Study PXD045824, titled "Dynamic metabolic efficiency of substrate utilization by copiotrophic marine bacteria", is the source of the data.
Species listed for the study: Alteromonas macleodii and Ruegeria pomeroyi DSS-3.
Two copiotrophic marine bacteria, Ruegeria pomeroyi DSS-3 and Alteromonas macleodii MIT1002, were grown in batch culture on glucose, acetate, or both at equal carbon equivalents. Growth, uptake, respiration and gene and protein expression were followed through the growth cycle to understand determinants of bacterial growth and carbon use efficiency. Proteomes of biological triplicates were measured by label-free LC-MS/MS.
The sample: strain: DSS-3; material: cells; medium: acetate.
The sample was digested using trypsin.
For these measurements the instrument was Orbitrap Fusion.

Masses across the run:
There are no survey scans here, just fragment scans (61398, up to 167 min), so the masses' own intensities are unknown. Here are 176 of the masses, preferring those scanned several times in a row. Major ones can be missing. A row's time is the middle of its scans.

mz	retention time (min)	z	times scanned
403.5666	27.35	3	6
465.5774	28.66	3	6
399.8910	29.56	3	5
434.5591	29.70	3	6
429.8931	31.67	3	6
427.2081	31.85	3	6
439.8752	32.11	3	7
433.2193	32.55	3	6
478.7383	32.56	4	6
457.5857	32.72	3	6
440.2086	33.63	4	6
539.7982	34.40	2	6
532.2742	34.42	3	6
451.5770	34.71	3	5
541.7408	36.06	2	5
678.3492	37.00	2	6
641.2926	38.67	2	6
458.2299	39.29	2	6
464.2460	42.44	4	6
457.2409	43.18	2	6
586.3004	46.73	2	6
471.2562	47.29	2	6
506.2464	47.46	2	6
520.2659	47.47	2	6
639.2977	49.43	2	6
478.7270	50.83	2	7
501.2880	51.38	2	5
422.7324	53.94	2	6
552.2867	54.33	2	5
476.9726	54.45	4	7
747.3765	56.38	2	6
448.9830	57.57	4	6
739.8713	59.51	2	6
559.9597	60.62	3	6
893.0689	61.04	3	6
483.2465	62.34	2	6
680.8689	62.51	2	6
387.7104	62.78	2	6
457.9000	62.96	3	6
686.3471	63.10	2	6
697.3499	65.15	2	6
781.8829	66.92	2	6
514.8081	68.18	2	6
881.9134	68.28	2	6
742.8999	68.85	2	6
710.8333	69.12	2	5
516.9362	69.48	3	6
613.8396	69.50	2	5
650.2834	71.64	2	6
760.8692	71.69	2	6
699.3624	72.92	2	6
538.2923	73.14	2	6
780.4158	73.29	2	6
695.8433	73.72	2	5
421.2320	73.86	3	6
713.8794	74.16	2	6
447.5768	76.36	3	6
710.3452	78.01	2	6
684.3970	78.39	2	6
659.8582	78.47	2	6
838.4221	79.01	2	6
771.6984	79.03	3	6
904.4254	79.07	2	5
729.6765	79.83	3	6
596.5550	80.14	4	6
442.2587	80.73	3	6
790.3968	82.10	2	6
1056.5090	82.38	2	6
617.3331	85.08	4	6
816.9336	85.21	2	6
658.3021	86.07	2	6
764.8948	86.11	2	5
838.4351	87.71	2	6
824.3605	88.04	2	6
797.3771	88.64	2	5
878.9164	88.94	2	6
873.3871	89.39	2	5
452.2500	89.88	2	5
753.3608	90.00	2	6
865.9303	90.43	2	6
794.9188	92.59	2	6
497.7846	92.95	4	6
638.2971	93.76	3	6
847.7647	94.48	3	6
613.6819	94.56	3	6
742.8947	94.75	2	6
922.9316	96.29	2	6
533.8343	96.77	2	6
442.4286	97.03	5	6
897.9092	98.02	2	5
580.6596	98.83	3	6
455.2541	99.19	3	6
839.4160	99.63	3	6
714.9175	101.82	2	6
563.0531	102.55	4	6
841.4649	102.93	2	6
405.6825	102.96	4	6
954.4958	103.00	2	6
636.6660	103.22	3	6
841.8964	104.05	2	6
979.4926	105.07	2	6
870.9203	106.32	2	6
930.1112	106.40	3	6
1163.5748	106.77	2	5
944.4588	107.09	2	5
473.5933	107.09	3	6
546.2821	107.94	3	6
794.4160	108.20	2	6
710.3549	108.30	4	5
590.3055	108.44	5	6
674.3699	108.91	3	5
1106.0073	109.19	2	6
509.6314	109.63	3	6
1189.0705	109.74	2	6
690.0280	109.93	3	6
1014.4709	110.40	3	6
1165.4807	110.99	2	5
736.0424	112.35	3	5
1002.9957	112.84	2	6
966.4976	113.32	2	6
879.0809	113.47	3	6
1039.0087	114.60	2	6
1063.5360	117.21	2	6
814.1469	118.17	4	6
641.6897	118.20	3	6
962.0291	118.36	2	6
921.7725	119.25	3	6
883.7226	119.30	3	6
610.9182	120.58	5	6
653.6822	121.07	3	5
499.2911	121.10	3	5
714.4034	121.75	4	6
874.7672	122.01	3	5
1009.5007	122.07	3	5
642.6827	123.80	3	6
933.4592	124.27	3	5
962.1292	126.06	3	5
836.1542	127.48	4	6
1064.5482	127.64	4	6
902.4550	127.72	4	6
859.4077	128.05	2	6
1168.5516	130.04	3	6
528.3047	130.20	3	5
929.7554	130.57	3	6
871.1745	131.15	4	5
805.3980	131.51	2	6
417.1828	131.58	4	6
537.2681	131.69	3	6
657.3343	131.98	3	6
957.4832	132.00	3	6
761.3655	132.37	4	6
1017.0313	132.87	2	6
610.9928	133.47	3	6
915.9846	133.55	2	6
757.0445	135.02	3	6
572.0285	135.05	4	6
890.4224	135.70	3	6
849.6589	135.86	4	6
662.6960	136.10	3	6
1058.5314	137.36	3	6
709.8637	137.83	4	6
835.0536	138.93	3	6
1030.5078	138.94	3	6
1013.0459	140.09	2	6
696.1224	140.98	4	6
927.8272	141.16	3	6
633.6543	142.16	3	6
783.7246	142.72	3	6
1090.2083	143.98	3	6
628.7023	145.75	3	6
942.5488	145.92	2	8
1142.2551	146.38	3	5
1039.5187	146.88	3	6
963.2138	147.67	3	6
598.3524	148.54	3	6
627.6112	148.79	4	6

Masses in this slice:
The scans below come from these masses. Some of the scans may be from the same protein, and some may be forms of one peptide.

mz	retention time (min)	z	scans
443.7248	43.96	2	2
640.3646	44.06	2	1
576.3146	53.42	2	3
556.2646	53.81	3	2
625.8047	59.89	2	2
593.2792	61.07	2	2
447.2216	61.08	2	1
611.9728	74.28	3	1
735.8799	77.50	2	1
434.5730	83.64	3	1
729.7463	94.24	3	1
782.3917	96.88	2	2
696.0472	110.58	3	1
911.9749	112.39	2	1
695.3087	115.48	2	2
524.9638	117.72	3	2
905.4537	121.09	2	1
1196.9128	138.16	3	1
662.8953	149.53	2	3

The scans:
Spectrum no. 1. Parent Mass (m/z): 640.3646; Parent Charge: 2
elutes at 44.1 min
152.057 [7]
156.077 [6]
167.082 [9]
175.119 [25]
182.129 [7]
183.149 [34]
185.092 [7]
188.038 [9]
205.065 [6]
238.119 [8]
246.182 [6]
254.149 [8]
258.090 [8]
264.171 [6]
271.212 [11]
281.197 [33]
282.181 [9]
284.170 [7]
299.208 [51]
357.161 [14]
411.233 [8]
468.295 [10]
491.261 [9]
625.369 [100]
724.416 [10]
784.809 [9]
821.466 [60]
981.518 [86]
Candidate sequences:
1. KAVPC(cam)VPPGQVK - 90%
Fragment matches: 625.37 y6+, 981.52 y9+, 299.21 b3+, 281.20 b3-H2O+, 357.16 internal VPC(cam), 271.21 a3+, 491.26 y9++, 282.18 b3-NH3+, 258.09 internal PC(cam), 182.13 b2-H2O+, 246.18 y2+

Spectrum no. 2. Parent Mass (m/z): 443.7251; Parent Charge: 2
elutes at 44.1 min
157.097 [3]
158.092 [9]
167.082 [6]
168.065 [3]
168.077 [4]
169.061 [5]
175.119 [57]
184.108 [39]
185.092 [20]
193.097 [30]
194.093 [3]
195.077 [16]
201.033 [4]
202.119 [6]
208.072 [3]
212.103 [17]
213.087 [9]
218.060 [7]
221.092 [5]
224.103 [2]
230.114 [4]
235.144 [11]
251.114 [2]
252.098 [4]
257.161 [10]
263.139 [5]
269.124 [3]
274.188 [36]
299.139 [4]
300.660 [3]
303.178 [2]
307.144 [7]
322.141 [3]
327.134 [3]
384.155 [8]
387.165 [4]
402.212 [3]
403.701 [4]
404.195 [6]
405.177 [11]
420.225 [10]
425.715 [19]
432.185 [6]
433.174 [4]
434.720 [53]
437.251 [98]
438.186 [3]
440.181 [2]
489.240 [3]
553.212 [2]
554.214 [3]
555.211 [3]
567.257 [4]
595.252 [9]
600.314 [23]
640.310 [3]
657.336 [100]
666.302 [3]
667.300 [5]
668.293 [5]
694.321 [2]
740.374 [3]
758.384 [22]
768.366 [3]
Candidate sequences:
1. QTGYYVR - 99%
Fragment matches: 657.34 y5+, 437.25 y3+, 175.12 y1+, 434.72 precursor-H2O++, 274.19 y2+, 193.10 internal GY-CO, 600.31 y4+, 758.38 y6+, 212.10 b2-H2O+, 235.14 internal YV-CO, 257.16 y2-NH3+, 420.23 y3-NH3+, 158.09 y1-NH3+, 213.09 b2-NH3+, 595.25 b5-H2O+, 384.16 internal GYY, 202.12 a2+, 432.19 b4-H2O+, 221.09 internal GY, 263.14 internal YV, 433.17 b4-NH3+, 299.14 internal YY-CO, 230.11 b2+, 740.37 y6-H2O+, 269.12 b3-H2O+, 640.31 y5-NH3+, 327.13 internal YY, 322.14 internal TGY, 300.66 y4++, 694.32 b6-H2O+

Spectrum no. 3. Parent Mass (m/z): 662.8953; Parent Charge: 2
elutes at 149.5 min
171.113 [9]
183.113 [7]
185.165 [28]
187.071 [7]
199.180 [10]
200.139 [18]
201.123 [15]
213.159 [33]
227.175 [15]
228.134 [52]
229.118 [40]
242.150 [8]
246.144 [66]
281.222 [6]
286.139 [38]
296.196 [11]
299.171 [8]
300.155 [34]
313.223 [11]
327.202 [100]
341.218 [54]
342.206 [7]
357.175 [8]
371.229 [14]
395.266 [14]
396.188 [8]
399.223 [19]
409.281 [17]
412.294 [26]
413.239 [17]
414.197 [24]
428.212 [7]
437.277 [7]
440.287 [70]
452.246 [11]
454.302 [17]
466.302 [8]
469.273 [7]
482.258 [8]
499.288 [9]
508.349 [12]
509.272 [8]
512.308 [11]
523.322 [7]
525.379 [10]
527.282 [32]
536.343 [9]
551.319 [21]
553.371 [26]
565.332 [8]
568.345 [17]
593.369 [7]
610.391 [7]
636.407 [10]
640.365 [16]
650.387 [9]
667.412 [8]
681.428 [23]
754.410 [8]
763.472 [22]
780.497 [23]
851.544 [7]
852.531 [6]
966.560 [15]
Candidate sequences:
1. VLNLIGAVADILN - 99%
Fragment matches: 327.20 b3+, 440.29 b4+, 246.14 y2+, 341.22 y3-H2O+, 228.13 y2-H2O+, 229.12 y2-NH3+, 286.14 internal VAD, 300.16 internal ADI, 213.16 b2+, 527.28 y5-H2O+, 185.17 a2+, 553.37 b5+, 412.29 a4+, 681.43 b7+, 780.50 b8+, 763.47 b8-NH3+, 399.22 internal VADI, 454.30 internal LNLI, 413.24 internal ADIL, 966.56 b10+, 227.18 internal LI, 525.38 a5+, 199.18 internal LI-CO, 171.11 internal IG, 536.34 b5-NH3+, 754.41 y8-H2O+, 357.18 internal AVAD, 299.17 internal GAVA, 242.15 internal IGA, 187.07 internal AD, 610.39 b6+, 593.37 b6-NH3+

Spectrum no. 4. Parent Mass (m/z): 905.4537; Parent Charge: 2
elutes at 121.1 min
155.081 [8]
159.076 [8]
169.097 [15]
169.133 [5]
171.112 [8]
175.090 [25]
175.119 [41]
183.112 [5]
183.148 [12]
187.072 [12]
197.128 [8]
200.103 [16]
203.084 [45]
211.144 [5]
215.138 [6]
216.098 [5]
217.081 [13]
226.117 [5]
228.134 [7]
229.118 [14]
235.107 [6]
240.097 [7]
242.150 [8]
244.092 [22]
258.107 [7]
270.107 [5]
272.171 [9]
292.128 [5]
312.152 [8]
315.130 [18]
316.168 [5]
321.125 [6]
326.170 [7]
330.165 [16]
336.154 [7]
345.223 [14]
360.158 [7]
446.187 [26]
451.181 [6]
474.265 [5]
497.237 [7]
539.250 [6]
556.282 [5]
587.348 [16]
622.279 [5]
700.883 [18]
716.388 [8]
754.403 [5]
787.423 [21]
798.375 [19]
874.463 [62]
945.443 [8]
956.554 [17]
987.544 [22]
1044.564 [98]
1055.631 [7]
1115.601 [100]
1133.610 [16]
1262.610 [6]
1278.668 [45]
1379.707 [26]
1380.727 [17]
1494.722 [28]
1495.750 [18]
Candidate sequences:
1. AMLDTYAGLSAELEAVR - 99%
Fragment matches: 1115.60 y11+, 1044.56 y10+, 874.46 y8+, 203.08 b2+, 1278.67 y12+, 175.12 y1+, 1494.72 y14+, 1379.71 y13+, 175.09 a2+, 987.54 y9+, 787.42 y7+, 587.35 y5+, 330.17 internal LDT, 345.22 y3+, 229.12 internal LD, 217.08 internal DT, 716.39 y6+, 159.08 internal SA, 171.11 internal GL, 312.15 internal LDT-H2O, 242.15 internal AGL, 360.16 internal MLD, 336.15 internal TYA, 451.18 internal DTYA, 235.11 internal YA, 474.27 y4+, 316.17 b3+, 292.13 internal YAG

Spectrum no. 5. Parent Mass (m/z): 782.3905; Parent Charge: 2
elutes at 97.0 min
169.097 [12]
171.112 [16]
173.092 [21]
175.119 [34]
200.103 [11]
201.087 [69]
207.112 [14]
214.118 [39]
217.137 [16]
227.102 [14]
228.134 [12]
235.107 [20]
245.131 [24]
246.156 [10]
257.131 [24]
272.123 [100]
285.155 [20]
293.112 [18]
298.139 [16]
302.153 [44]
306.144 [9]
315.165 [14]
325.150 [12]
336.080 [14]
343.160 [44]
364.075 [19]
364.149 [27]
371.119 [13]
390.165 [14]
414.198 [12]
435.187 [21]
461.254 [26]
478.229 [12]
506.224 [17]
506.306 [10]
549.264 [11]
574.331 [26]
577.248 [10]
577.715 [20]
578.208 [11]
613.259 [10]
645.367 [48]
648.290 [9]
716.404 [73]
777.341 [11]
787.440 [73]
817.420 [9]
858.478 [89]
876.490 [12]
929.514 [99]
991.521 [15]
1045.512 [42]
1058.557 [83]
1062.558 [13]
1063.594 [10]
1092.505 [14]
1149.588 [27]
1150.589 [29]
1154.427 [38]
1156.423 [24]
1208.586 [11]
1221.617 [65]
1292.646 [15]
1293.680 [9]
Candidate sequences:
1. AEAAYEAAAAALSQAR - 99%
Fragment matches: 272.12 b3+, 929.51 y10+, 858.48 y9+, 1058.56 y11+, 787.44 y8+, 716.40 y7+, 201.09 b2+, 1221.62 y12+, 645.37 y6+, 343.16 b4+, 214.12 internal AAA, 175.12 y1+, 364.15 internal AYE, 574.33 y5+, 435.19 internal EAAY, 173.09 a2+, 285.16 internal AAAA, 235.11 internal AY, 293.11 internal YE, 506.22 b5+, 1292.65 y13+, 315.17 a4+, 207.11 internal AY-CO, 478.23 a5+, 325.15 b4-H2O+, 200.10 internal QA, 777.34 b8+, 246.16 y2+, 306.14 internal AAY

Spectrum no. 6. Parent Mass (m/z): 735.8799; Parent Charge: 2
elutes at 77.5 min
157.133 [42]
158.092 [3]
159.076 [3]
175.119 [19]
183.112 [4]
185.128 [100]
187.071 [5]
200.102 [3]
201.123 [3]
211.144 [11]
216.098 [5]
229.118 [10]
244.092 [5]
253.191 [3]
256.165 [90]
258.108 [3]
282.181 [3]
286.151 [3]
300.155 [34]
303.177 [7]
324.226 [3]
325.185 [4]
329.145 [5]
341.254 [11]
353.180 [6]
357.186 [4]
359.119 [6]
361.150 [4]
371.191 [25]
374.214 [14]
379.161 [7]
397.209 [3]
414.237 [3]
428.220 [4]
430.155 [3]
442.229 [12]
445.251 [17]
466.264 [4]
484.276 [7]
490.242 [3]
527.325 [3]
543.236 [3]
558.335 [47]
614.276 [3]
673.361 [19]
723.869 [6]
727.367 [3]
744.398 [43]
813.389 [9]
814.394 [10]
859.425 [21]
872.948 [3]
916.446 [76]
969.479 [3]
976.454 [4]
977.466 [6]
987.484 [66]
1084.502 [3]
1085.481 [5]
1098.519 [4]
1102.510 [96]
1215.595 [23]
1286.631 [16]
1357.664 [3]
Candidate sequences:
1. LAALDAGDADLAAQR - 99%
Fragment matches: 185.13 b2+, 1102.51 y11+, 256.17 b3+, 916.45 y9+, 987.48 y10+, 558.34 y5+, 744.40 y7+, 157.13 a2+, 300.16 internal ALD, 371.19 internal AALD, 1215.60 y12+, 859.43 y8+, 673.36 y6+, 175.12 y1+, 445.25 y4+, 1286.63 y13+, 374.21 y3+, 229.12 internal LD, 303.18 y2+, 484.28 b5+, 359.12 internal DAGD, 244.09 internal DAG, 187.07 internal DA, 1085.48 y11-NH3+, 357.19 y3-NH3+, 428.22 y4-NH3+, 466.26 b5-H2O+, 159.08 internal DA-CO, 201.12 internal LD-CO, 286.15 y2-NH3+, 200.10 internal AQ, 158.09 y1-NH3+, 969.48 y10-H2O+, 1357.66 y14+, 1084.50 y11-H2O+, 727.37 b8+
Further peaks fit a co-eluting peptide: NTYIYPPEPSMR, 2+, precursor 734.35. Ions: 216.10 b2+, 379.16 b3+, 490.24 y4+, 813.39 y7+, 976.45 y8+

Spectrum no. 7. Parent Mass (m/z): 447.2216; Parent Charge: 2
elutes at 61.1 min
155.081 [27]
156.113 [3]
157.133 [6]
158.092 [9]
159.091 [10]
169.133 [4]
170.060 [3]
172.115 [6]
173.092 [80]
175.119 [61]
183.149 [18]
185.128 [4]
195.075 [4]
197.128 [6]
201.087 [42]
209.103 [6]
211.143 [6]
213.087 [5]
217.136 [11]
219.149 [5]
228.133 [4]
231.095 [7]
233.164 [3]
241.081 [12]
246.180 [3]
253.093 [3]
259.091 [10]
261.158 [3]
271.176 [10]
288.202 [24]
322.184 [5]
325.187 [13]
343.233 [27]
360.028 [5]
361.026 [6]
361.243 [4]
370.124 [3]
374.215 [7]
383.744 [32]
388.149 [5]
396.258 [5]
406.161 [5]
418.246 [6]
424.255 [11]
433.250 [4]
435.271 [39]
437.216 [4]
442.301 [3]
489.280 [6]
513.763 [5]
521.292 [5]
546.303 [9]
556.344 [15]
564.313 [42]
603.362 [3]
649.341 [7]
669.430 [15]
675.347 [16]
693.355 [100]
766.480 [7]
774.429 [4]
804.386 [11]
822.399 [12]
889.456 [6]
Candidate sequences:
1. AEEEFLR - 99%
Fragment matches: 693.36 y5+, 173.09 a2+, 175.12 y1+, 564.31 y4+, 201.09 b2+, 435.27 y3+, 288.20 y2+, 675.35 y5-H2O+, 822.40 y6+, 241.08 internal EE-H2O, 804.39 y6-H2O+, 271.18 y2-NH3+, 259.09 internal EE, 158.09 y1-NH3+, 546.30 y4-H2O+, 231.10 internal EE-CO, 418.25 y3-NH3+, 388.15 internal EEF-H2O, 406.16 internal EEF, 261.16 internal FL, 233.16 internal FL-CO

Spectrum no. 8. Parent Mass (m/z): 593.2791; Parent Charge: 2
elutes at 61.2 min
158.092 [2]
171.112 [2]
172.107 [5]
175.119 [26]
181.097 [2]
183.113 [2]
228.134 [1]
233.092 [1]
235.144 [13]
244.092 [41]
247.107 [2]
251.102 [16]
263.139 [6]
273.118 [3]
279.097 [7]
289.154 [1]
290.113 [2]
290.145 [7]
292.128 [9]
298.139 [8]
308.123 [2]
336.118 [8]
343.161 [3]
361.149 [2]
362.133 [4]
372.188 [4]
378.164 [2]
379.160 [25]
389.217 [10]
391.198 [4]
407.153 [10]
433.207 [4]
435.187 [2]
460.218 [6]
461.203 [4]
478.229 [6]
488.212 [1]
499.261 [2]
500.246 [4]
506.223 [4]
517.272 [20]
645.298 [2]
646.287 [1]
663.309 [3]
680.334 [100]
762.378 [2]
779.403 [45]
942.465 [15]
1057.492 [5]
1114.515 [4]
Candidate sequences:
1. AGDYVYQVDR - 99%
Fragment matches: 680.33 y5+, 779.40 y6+, 244.09 b3+, 175.12 y1+, 379.16 a4+, 517.27 y4+, 251.10 internal DY-CO, 942.47 y7+, 235.14 internal YV-CO, 407.15 b4+, 389.22 y3+, 292.13 internal YQ, 336.12 internal GDY, 279.10 internal DY, 290.15 y2+, 478.23 a5+, 263.14 internal YV, 1057.49 y8+, 391.20 internal VYQ, 372.19 y3-NH3+, 506.22 b5+, 500.25 y4-NH3+, 1114.52 y9+, 343.16 internal QVD, 663.31 y5-NH3+, 273.12 y2-NH3+, 499.26 y4-H2O+, 158.09 y1-NH3+, 435.19 internal GDYV, 378.16 internal DYV, 762.38 y6-NH3+, 228.13 internal QV, 488.21 b5-H2O+

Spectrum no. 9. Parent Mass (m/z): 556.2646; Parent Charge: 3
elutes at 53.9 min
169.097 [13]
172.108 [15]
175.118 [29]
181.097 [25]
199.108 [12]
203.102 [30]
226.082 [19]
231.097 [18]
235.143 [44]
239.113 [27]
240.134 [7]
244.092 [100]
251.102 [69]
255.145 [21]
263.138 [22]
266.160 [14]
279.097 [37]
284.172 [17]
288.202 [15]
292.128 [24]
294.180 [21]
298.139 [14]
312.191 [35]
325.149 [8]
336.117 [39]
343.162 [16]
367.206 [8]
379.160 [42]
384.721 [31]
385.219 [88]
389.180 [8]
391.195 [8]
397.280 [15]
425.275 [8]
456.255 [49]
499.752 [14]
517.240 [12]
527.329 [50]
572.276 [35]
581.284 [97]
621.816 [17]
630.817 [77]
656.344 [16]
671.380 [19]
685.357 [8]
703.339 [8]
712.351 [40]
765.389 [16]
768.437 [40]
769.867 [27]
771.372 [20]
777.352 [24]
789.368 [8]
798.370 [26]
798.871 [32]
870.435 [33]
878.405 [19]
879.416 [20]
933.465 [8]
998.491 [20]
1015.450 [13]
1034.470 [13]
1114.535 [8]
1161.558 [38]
Relative to scan 8, the neutral mass is about 481.23 Da heavier. Shared peaks include scan 8's b3+. Shifted by that mass: scan 8's y1+ to 656.34 (y5+ here), y2+ to 771.37 (y6+ here), y3+ to 870.44 (y7+ here), y4+ to 998.49 (y8+ here), y5+ to 1161.56 (y9+ here).
Candidate sequences:
1. AGDYVYQVDRDTHK - 99%
Fragment matches: 244.09 b3+, 581.28 y9++, 385.22 y3+, 630.82 y10++, 251.10 internal DY-CO, 235.14 internal YV-CO, 712.35 y11++, 336.12 internal GDY, 1161.56 y9+, 279.10 internal DY, 572.28 y9-H2O++, 870.44 y7+, 798.87 y13++ iso1, 239.11 internal TH, 769.87 y12++, 798.37 y13++, 292.13 internal YQ, 263.14 internal YV, 771.37 y6+, 998.49 y8+, 879.42 b8-H2O+ iso1, 226.08 b3-H2O+, 878.41 b8-H2O+, 621.82 y10-H2O++, 284.17 y2+, 343.16 internal QVD, 656.34 y5+, 499.75 y8++, 266.16 y2-H2O+, 367.21 y3-H2O+, 703.34 y11-H2O++, 789.37 y13-H2O++, 391.20 internal VYQ

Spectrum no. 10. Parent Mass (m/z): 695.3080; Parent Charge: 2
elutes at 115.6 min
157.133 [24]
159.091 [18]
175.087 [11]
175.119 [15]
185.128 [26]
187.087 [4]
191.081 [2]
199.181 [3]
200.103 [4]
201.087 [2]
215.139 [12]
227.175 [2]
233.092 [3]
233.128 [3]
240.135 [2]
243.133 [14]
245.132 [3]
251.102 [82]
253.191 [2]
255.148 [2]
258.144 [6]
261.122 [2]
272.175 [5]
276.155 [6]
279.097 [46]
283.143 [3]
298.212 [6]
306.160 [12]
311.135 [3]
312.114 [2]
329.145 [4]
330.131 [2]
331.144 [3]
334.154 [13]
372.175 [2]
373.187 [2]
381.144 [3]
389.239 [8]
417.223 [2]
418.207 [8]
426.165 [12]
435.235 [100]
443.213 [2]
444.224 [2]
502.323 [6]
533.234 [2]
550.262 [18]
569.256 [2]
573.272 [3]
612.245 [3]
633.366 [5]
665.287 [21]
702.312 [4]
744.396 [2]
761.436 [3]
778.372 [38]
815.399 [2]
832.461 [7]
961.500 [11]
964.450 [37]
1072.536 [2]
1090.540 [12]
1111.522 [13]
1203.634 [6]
Candidate sequences:
1. DYFWIDDPYR - 99%
Fragment matches: 435.24 y3+, 251.10 a2+, 279.10 b2+, 778.37 y6+, 964.45 y7+, 665.29 y5+, 159.09 imm. W, 550.26 y4+, 175.12 y1+, 334.15 internal FW, 1111.52 y8+, 306.16 internal FW-CO, 426.17 b3+, 418.21 y3-NH3+, 612.25 b4+, 233.13 internal PY-CO, 417.22 y3-H2O+, 533.23 y4-NH3+, 261.12 internal PY
Further peaks fit a co-eluting peptide: ALLEEAQMLIEK, 2+, precursor 694.38. Ions: 185.13 b2+, 276.16 y2+, 298.21 b3+, 389.24 y3+, 502.32 y4+, 633.37 y5+, 832.46 y7+, 961.50 y8+, 1090.54 y9+, 1203.63 y10+

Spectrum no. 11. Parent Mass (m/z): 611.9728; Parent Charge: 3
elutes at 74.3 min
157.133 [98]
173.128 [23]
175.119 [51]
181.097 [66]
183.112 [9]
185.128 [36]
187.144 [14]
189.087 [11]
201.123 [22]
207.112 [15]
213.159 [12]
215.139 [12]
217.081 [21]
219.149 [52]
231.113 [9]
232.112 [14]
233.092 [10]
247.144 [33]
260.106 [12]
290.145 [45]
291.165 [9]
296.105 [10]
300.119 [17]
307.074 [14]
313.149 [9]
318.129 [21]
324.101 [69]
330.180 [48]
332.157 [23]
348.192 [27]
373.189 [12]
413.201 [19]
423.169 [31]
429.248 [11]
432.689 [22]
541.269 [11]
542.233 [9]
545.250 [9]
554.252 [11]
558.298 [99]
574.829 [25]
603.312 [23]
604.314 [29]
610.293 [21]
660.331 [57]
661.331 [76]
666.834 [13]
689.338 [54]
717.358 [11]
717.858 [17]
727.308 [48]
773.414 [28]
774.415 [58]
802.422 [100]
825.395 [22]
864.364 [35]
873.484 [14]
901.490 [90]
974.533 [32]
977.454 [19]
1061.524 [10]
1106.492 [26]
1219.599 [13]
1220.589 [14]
Candidate sequences:
1. ALSETLIELHGQHDDR - 99%
Fragment matches: 157.13 a2+, 175.12 y1+, 727.31 y6+, 290.15 y2+, 185.13 b2+, 864.36 y7+, 1106.49 y9+, 432.69 y7++, 825.40 y14++, 318.13 internal SET, 610.29 y10++, 977.45 y8+, 717.86 y12++ iso1, 300.12 internal SET-H2O, 666.83 y11++, 717.36 y12++, 542.23 y4+
Further peaks fit a co-eluting peptide: YC(cam)VLMPNTAR, 2+, precursor 612.80. Ions: 324.10 b2+, 423.17 b3+, 558.30 y5+, 689.34 y6+, 802.42 y7+, 901.49 y8+, 1061.52 y9+

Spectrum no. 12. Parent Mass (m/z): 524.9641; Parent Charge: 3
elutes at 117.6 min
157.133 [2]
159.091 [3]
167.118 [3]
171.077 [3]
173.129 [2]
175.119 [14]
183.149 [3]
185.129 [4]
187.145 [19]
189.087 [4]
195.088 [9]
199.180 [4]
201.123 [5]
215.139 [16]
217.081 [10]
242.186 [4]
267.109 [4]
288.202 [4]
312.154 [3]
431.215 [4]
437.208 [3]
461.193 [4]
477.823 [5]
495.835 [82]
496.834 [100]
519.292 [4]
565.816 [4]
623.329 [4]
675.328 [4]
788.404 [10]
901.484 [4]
Candidate sequences:
1. TLIKKQENSDQIR - 70%
Fragment matches: 187.15 a2+, 215.14 b2+, 175.12 y1+, 623.33 y10++, 288.20 y2+

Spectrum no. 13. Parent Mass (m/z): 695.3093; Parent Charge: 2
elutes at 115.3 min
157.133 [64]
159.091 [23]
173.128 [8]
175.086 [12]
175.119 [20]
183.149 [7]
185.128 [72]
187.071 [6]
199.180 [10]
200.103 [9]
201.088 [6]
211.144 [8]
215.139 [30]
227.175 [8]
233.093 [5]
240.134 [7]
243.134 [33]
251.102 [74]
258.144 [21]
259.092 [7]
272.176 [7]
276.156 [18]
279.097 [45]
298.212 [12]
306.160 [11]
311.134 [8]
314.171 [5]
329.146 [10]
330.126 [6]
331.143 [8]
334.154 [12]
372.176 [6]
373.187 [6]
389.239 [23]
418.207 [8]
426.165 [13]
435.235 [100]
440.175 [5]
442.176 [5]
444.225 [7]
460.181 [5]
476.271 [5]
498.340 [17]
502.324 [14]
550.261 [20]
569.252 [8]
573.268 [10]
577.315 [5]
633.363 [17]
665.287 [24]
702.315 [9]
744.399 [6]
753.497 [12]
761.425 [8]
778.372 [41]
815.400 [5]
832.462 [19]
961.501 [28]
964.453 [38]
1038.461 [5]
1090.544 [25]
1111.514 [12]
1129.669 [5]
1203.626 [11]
Same precursor as scan 10 and at about the same time. Shared peaks include scan 10's b3+, y1+, y3+, y4+, y5+, y6+, y7+ and y8+.
Candidate sequences:
1. DYFWIDDPYR - 99%
Fragment matches: 435.24 y3+, 251.10 a2+, 279.10 b2+, 778.37 y6+, 964.45 y7+, 665.29 y5+, 159.09 imm. W, 175.12 y1+, 550.26 y4+, 426.17 b3+, 1111.51 y8+, 418.21 y3-NH3+
Further peaks fit a co-eluting peptide: ALLEEAQMLIEK, 2+, precursor 694.38. Ions: 185.13 b2+, 276.16 y2+, 298.21 b3+, 389.24 y3+, 502.32 y4+, 633.36 y5+, 761.43 y6+, 832.46 y7+, 961.50 y8+, 1090.54 y9+, 1203.63 y10+

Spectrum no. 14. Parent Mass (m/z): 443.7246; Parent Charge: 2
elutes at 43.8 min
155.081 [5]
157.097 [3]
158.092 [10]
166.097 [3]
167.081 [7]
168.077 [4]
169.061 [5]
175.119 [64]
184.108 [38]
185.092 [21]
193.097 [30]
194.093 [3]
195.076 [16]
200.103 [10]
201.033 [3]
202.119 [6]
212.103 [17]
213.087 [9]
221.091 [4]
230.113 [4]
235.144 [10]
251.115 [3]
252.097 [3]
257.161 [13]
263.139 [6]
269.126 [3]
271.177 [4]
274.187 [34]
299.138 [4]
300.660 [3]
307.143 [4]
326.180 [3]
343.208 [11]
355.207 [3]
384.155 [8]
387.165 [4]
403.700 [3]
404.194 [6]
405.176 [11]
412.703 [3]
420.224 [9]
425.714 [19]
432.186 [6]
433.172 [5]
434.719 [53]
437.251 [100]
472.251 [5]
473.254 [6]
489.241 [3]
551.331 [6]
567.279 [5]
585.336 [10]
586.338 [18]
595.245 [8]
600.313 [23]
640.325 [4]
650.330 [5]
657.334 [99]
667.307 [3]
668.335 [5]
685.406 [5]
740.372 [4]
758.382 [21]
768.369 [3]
The same precursor as scan 2 and at about the same time. Shared peaks include that scan's b2+, y1+, y2+, y3+, y4+, y4++, y5+ and y6+.
Candidate sequences:
1. QTGYYVR - 99%
Fragment matches: 437.25 y3+, 657.33 y5+, 175.12 y1+, 434.72 precursor-H2O++, 274.19 y2+, 193.10 internal GY-CO, 600.31 y4+, 758.38 y6+, 212.10 b2-H2O+, 257.16 y2-NH3+, 235.14 internal YV-CO, 158.09 y1-NH3+, 420.22 y3-NH3+, 213.09 b2-NH3+, 384.16 internal GYY, 595.25 b5-H2O+, 202.12 a2+, 432.19 b4-H2O+, 263.14 internal YV, 433.17 b4-NH3+, 221.09 internal GY, 740.37 y6-H2O+, 230.11 b2+, 300.66 y4++, 269.13 b3-H2O+
Further peaks fit a co-eluting peptide: AGAVLEPAR, 2+, precursor 442.25. Ions: 200.10 b3+, 343.21 y3+, 472.25 y4+, 585.34 y5+

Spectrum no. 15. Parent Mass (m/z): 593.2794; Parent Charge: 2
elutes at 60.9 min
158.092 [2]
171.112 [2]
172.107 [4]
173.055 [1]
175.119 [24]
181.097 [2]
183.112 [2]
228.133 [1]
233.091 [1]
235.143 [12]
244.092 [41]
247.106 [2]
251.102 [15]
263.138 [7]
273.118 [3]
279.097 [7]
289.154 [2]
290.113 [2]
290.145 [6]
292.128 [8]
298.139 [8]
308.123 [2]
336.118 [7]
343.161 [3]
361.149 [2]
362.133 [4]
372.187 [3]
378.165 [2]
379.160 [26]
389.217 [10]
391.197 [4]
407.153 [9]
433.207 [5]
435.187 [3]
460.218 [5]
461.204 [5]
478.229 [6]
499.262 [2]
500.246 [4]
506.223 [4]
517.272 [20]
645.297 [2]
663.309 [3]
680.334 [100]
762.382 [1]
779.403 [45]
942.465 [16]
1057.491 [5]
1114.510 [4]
The same precursor as scan 8 and at about the same time. Shared peaks include scan 8's y2+, y3+, y4+, y5+, y6+, y7+, y8+ and y9+.
Candidate sequences:
1. AGDYVYQVDR - 99%
Fragment matches: 680.33 y5+, 779.40 y6+, 244.09 b3+, 379.16 a4+, 175.12 y1+, 517.27 y4+, 942.47 y7+, 251.10 internal DY-CO, 235.14 internal YV-CO, 389.22 y3+, 407.15 b4+, 292.13 internal YQ, 279.10 internal DY, 336.12 internal GDY, 263.14 internal YV, 290.15 y2+, 478.23 a5+, 1057.49 y8+, 391.20 internal VYQ, 1114.51 y9+, 506.22 b5+, 500.25 y4-NH3+, 343.16 internal QVD, 663.31 y5-NH3+, 372.19 y3-NH3+, 273.12 y2-NH3+, 435.19 internal GDYV, 499.26 y4-H2O+, 158.09 y1-NH3+, 378.17 internal DYV, 762.38 y6-NH3+, 173.06 internal GD, 228.13 internal QV

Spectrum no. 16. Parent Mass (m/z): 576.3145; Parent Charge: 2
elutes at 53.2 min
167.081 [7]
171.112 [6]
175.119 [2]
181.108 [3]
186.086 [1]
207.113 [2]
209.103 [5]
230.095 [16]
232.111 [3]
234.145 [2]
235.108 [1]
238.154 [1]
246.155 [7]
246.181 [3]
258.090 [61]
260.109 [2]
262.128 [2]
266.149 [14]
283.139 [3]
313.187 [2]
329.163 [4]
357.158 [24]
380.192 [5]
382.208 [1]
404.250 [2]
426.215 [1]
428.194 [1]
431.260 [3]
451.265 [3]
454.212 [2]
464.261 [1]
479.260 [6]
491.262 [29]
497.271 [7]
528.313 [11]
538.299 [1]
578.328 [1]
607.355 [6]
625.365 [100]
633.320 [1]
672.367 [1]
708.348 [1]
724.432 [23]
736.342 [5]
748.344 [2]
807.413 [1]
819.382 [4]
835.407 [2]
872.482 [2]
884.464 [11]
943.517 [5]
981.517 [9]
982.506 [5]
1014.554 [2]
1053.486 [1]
Against scan 1, this peptide measures about 128.10 Da lighter. Shared peaks include that scan's y2+, y6+, y9+ and y9++. Moved by the same mass: scan 1's b3+ to 171.11 (b2+ here).
Candidate sequences:
1. AVPC(cam)VPPGQVK - 99%
Fragment matches: 625.37 y6+, 258.09 internal PC(cam), 491.26 y9++, 357.16 internal VPC(cam), 724.43 y7+, 230.10 internal PC(cam)-CO, 528.31 y5+, 884.46 y8+, 981.52 y9+, 171.11 b2+, 479.26 internal PPGQV, 380.19 internal PPGQ, 283.14 internal PGQ, 431.26 y4+, 246.18 y2+, 313.19 y6++, 454.21 internal PC(cam)VP, 382.21 internal PGQV, 186.09 internal GQ, 428.19 b4+

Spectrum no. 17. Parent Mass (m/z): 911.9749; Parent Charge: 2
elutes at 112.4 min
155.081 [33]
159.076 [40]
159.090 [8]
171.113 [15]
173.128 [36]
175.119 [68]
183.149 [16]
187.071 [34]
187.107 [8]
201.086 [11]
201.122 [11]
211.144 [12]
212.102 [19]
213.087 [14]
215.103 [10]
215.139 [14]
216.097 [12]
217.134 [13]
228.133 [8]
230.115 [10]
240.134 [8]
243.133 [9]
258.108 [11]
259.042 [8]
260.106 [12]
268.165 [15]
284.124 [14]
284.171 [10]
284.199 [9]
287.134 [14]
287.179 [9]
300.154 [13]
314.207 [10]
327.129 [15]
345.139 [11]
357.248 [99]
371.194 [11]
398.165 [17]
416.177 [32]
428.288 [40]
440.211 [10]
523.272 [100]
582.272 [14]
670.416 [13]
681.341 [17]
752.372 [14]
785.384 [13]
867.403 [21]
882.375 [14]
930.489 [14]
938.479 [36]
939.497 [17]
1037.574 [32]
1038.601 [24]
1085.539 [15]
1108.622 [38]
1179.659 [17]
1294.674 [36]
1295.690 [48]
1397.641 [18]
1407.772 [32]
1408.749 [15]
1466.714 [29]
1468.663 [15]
Candidate sequences:
1. ASAGELDAAVMHELAPLK - 99%
Fragment matches: 357.25 y3+, 428.29 y4+, 159.08 b2+, 1108.62 y10+, 1294.67 y12+, 416.18 b5+, 1037.57 y9+, 1407.77 y13+, 1466.71 b15+, 212.10 b3-H2O+, 398.17 b5-H2O+, 1179.66 y11+, 287.13 b4+, 670.42 y6+, 300.15 internal GEL, 216.10 internal SAG, 371.19 internal AGEL, 258.11 internal AGE, 345.14 internal SAGE, 230.12 b3+

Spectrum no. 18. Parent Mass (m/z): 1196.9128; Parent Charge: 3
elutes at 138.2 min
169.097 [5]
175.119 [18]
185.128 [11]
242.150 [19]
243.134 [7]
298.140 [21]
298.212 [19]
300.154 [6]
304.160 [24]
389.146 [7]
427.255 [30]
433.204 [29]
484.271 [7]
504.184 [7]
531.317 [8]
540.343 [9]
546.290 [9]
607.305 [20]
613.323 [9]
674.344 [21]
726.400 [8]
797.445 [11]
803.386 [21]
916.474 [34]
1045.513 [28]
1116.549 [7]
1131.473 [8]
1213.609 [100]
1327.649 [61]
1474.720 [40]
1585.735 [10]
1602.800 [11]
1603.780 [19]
Candidate sequences:
1. ALIELGEAQSGVEDC(cam)LDALQFNPAELEQIEER isolated at M+2 - 95%
Fragment matches: 1213.61 y10+, 1327.65 y11+, 1474.72 y12+, 916.47 y7+, 427.26 b4+, 433.20 y3+, 1045.51 y8+, 304.16 y2+, 803.39 y6+, 298.14 internal PAE, 674.34 y5+, 607.31 y10++, 242.15 internal LQ, 298.21 b3+, 175.12 y1+, 1602.80 y13+, 185.13 b2+, 797.45 b8+, 1585.74 y13-NH3+, 546.29 y4+, 540.34 b5+, 726.40 b7+, 1116.55 y9+, 243.13 internal IE, 389.15 internal DC(cam)L, 300.15 internal ELG, 169.10 internal PA

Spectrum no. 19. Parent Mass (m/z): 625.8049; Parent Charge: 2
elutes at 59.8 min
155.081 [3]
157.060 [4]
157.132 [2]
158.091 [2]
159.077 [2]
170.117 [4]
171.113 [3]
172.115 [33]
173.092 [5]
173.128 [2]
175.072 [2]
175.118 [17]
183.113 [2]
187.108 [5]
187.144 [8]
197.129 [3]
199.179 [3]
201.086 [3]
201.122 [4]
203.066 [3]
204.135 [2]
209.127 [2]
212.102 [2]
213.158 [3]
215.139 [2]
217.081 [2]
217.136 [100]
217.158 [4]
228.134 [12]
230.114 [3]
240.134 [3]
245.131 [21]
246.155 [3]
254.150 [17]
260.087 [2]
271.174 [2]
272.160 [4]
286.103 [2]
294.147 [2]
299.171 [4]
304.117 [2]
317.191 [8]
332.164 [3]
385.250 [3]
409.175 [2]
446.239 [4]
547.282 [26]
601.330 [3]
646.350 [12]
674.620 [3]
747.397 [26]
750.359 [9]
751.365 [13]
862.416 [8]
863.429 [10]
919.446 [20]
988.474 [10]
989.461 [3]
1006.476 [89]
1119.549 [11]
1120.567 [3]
Candidate sequences:
1. MLSGDTVTEAAR - 99%
Fragment matches: 217.14 a2+, 1006.48 y10+, 747.40 y7+, 547.28 y5+, 245.13 b2+, 919.45 y9+, 175.12 y1+, 646.35 y6+, 988.47 y10-H2O+, 317.19 y3+, 173.09 internal EA-CO, 201.12 internal LS, 446.24 y4+, 201.09 internal EA, 332.16 b3+, 246.16 y2+, 158.09 y1-NH3+, 260.09 internal SGD, 173.13 internal LS-CO, 217.08 internal DT, 183.11 internal LS-H2O

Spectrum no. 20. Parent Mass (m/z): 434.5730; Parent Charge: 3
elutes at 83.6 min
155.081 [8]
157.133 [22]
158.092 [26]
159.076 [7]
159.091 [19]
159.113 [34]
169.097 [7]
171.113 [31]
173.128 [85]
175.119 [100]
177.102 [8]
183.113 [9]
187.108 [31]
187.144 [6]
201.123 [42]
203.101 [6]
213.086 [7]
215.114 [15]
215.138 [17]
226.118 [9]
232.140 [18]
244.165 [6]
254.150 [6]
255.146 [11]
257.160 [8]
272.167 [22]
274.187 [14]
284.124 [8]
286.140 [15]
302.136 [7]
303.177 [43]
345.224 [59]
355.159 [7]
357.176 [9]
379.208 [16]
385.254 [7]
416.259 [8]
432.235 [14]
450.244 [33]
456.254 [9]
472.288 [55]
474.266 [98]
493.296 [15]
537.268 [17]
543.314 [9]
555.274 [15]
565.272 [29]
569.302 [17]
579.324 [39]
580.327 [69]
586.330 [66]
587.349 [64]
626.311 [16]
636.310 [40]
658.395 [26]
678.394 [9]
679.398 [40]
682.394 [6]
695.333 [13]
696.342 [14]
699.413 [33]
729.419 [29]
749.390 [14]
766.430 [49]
Candidate sequences:
1. TVAATEAALEAVR - 99%
Fragment matches: 175.12 y1+, 474.27 y4+, 173.13 a2+, 587.35 y5+, 345.22 y3+, 201.12 b2+, 729.42 y7+, 158.09 y1-NH3+, 626.31 b7-H2O+, 555.27 b6-H2O+, 274.19 y2+, 183.11 b2-H2O+, 456.25 y4-H2O+, 284.12 internal ATE-H2O, 257.16 y2-NH3+, 302.14 internal ATE, 244.17 a3+, 254.15 b3-H2O+

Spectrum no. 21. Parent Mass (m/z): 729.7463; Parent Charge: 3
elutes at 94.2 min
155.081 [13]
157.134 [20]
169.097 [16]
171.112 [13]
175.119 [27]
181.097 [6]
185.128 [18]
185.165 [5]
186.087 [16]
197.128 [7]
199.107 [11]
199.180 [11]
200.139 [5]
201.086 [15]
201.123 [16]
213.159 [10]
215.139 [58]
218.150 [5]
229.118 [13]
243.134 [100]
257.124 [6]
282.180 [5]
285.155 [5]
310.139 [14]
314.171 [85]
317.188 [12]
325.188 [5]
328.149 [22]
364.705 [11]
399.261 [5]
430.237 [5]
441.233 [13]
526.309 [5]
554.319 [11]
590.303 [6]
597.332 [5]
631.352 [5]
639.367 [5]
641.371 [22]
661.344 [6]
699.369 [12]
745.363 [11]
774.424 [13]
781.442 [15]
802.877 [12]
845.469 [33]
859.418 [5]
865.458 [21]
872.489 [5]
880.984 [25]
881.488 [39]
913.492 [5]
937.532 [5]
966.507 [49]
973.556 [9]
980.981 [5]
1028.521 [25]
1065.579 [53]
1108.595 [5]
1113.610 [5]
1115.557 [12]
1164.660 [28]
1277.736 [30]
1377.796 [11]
Candidate sequences:
1. LEALAGAGQVLVVTHSPQVAAR - 99%
Fragment matches: 243.13 b2+, 314.17 b3+, 215.14 a2+, 1065.58 y10+, 966.51 y9+, 881.49 y18++ iso1, 845.47 y17++, 1277.74 y12+, 1164.66 y11+, 175.12 y1+, 880.98 y18++, 641.37 y6+, 865.46 y8+, 157.13 internal AL-CO, 185.13 internal AL, 186.09 internal GQ, 201.12 internal VT, 201.09 internal EA, 781.44 y15++, 171.11 internal VA, 317.19 y3+, 364.71 y7++, 213.16 internal VL, 257.12 internal AGQ, 285.16 internal GQV, 937.53 y19++, 325.19 internal PQV, 639.37 y12++, 185.17 internal VL-CO

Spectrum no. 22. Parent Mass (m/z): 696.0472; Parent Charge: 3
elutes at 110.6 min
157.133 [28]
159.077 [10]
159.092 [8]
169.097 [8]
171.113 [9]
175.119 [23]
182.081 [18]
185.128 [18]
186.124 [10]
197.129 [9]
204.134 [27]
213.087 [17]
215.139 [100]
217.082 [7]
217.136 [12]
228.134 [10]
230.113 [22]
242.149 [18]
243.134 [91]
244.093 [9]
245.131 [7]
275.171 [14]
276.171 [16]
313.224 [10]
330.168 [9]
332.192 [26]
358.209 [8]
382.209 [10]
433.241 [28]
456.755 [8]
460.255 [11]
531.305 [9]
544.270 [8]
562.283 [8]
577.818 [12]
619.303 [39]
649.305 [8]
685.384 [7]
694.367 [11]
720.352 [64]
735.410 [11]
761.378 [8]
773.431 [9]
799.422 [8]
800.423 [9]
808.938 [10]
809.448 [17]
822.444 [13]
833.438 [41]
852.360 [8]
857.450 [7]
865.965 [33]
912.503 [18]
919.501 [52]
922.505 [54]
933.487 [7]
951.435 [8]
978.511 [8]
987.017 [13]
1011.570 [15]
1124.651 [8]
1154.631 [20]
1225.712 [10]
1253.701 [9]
Candidate sequences:
1. LELNFRPGLNVLTGETGAGK - 99%
Fragment matches: 215.14 a2+, 243.13 b2+, 720.35 y8+, 922.51 y18++, 833.44 y9+, 619.30 y7+, 865.97 y17++, 433.24 y5+, 204.13 y2+, 332.19 y4+, 230.11 internal TGA, 1154.63 b10+, 275.17 y3+, 987.02 y19++, 577.82 b10++, 735.41 y15++, 808.94 y16++, 186.12 y2-H2O+, 1225.71 a11+, 159.08 internal TG, 228.13 internal LN, 382.21 internal PGLN, 773.43 b6+, 531.31 internal LNFR, 1253.70 b11+, 171.11 internal GL, 800.42 y16-NH3++, 544.27 y6-H2O+, 978.51 y19-NH3++, 562.28 y6+, 933.49 b18-NH3++, 857.45 y17-NH3++

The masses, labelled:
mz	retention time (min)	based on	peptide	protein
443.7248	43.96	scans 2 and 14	QTGYYVR	Excinuclease ABC subunit A (V5V0K4)
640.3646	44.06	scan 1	KAVPC(cam)VPPGQVK	Excinuclease ABC subunit A (V5V0K4)
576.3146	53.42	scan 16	AVPC(cam)VPPGQVK	Excinuclease ABC subunit A (V5V0K4)
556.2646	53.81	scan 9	AGDYVYQVDRDTHK	Excinuclease ABC subunit A (V5V0K4)
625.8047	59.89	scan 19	MLSGDTVTEAAR	recN
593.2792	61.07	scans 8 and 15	AGDYVYQVDR	Excinuclease ABC subunit A (V5V0K4)
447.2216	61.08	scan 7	AEEEFLR	recN
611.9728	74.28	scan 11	ALSETLIELHGQHDDR	recN
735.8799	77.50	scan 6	LAALDAGDADLAAQR	recN
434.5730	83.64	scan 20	TVAATEAALEAVR	recN
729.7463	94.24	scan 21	LEALAGAGQVLVVTHSPQVAAR	recN
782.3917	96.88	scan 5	AEAAYEAAAAALSQAR	recN
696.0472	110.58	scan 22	LELNFRPGLNVLTGETGAGK	recN
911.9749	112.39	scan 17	ASAGELDAAVMHELAPLK	recN
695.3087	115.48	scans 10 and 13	DYFWIDDPYR	Excinuclease ABC subunit A (V5V0K4)
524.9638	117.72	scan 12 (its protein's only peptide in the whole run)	TLIKKQENSDQIR (uncertain)	Alginate lyase, family PL7_5 (A0A6T9XZW0), if the peptide is right (rests on one peptide)
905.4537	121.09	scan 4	AMLDTYAGLSAELEAVR	recN
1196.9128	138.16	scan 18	ALIELGEAQSGVEDC(cam)LDALQFNPAELEQIEER isolated at M+2	recN
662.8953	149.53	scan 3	VLNLIGAVADILN	Excinuclease ABC subunit A (V5V0K4)

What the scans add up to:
- Scans 1, 2, 3, 8, 9, 10, 13, 14, 15 and 16: 7 peptides of Excinuclease ABC subunit A (SPO2213a, V5V0K4). These scans cover residues 60-71, 83-92 and 97-130 of its 130 residues.
- Scans 4, 5, 6, 7, 11, 17, 18, 19, 20, 21 and 22: 11 peptides of DNA repair protein RecN (recN, Q5LU51). These scans cover residues 16-35, 119-134, 144-160, 172-191, 271-302, 331-345, 351-366, 368-385, 473-494 and 529-540 of its 549 residues.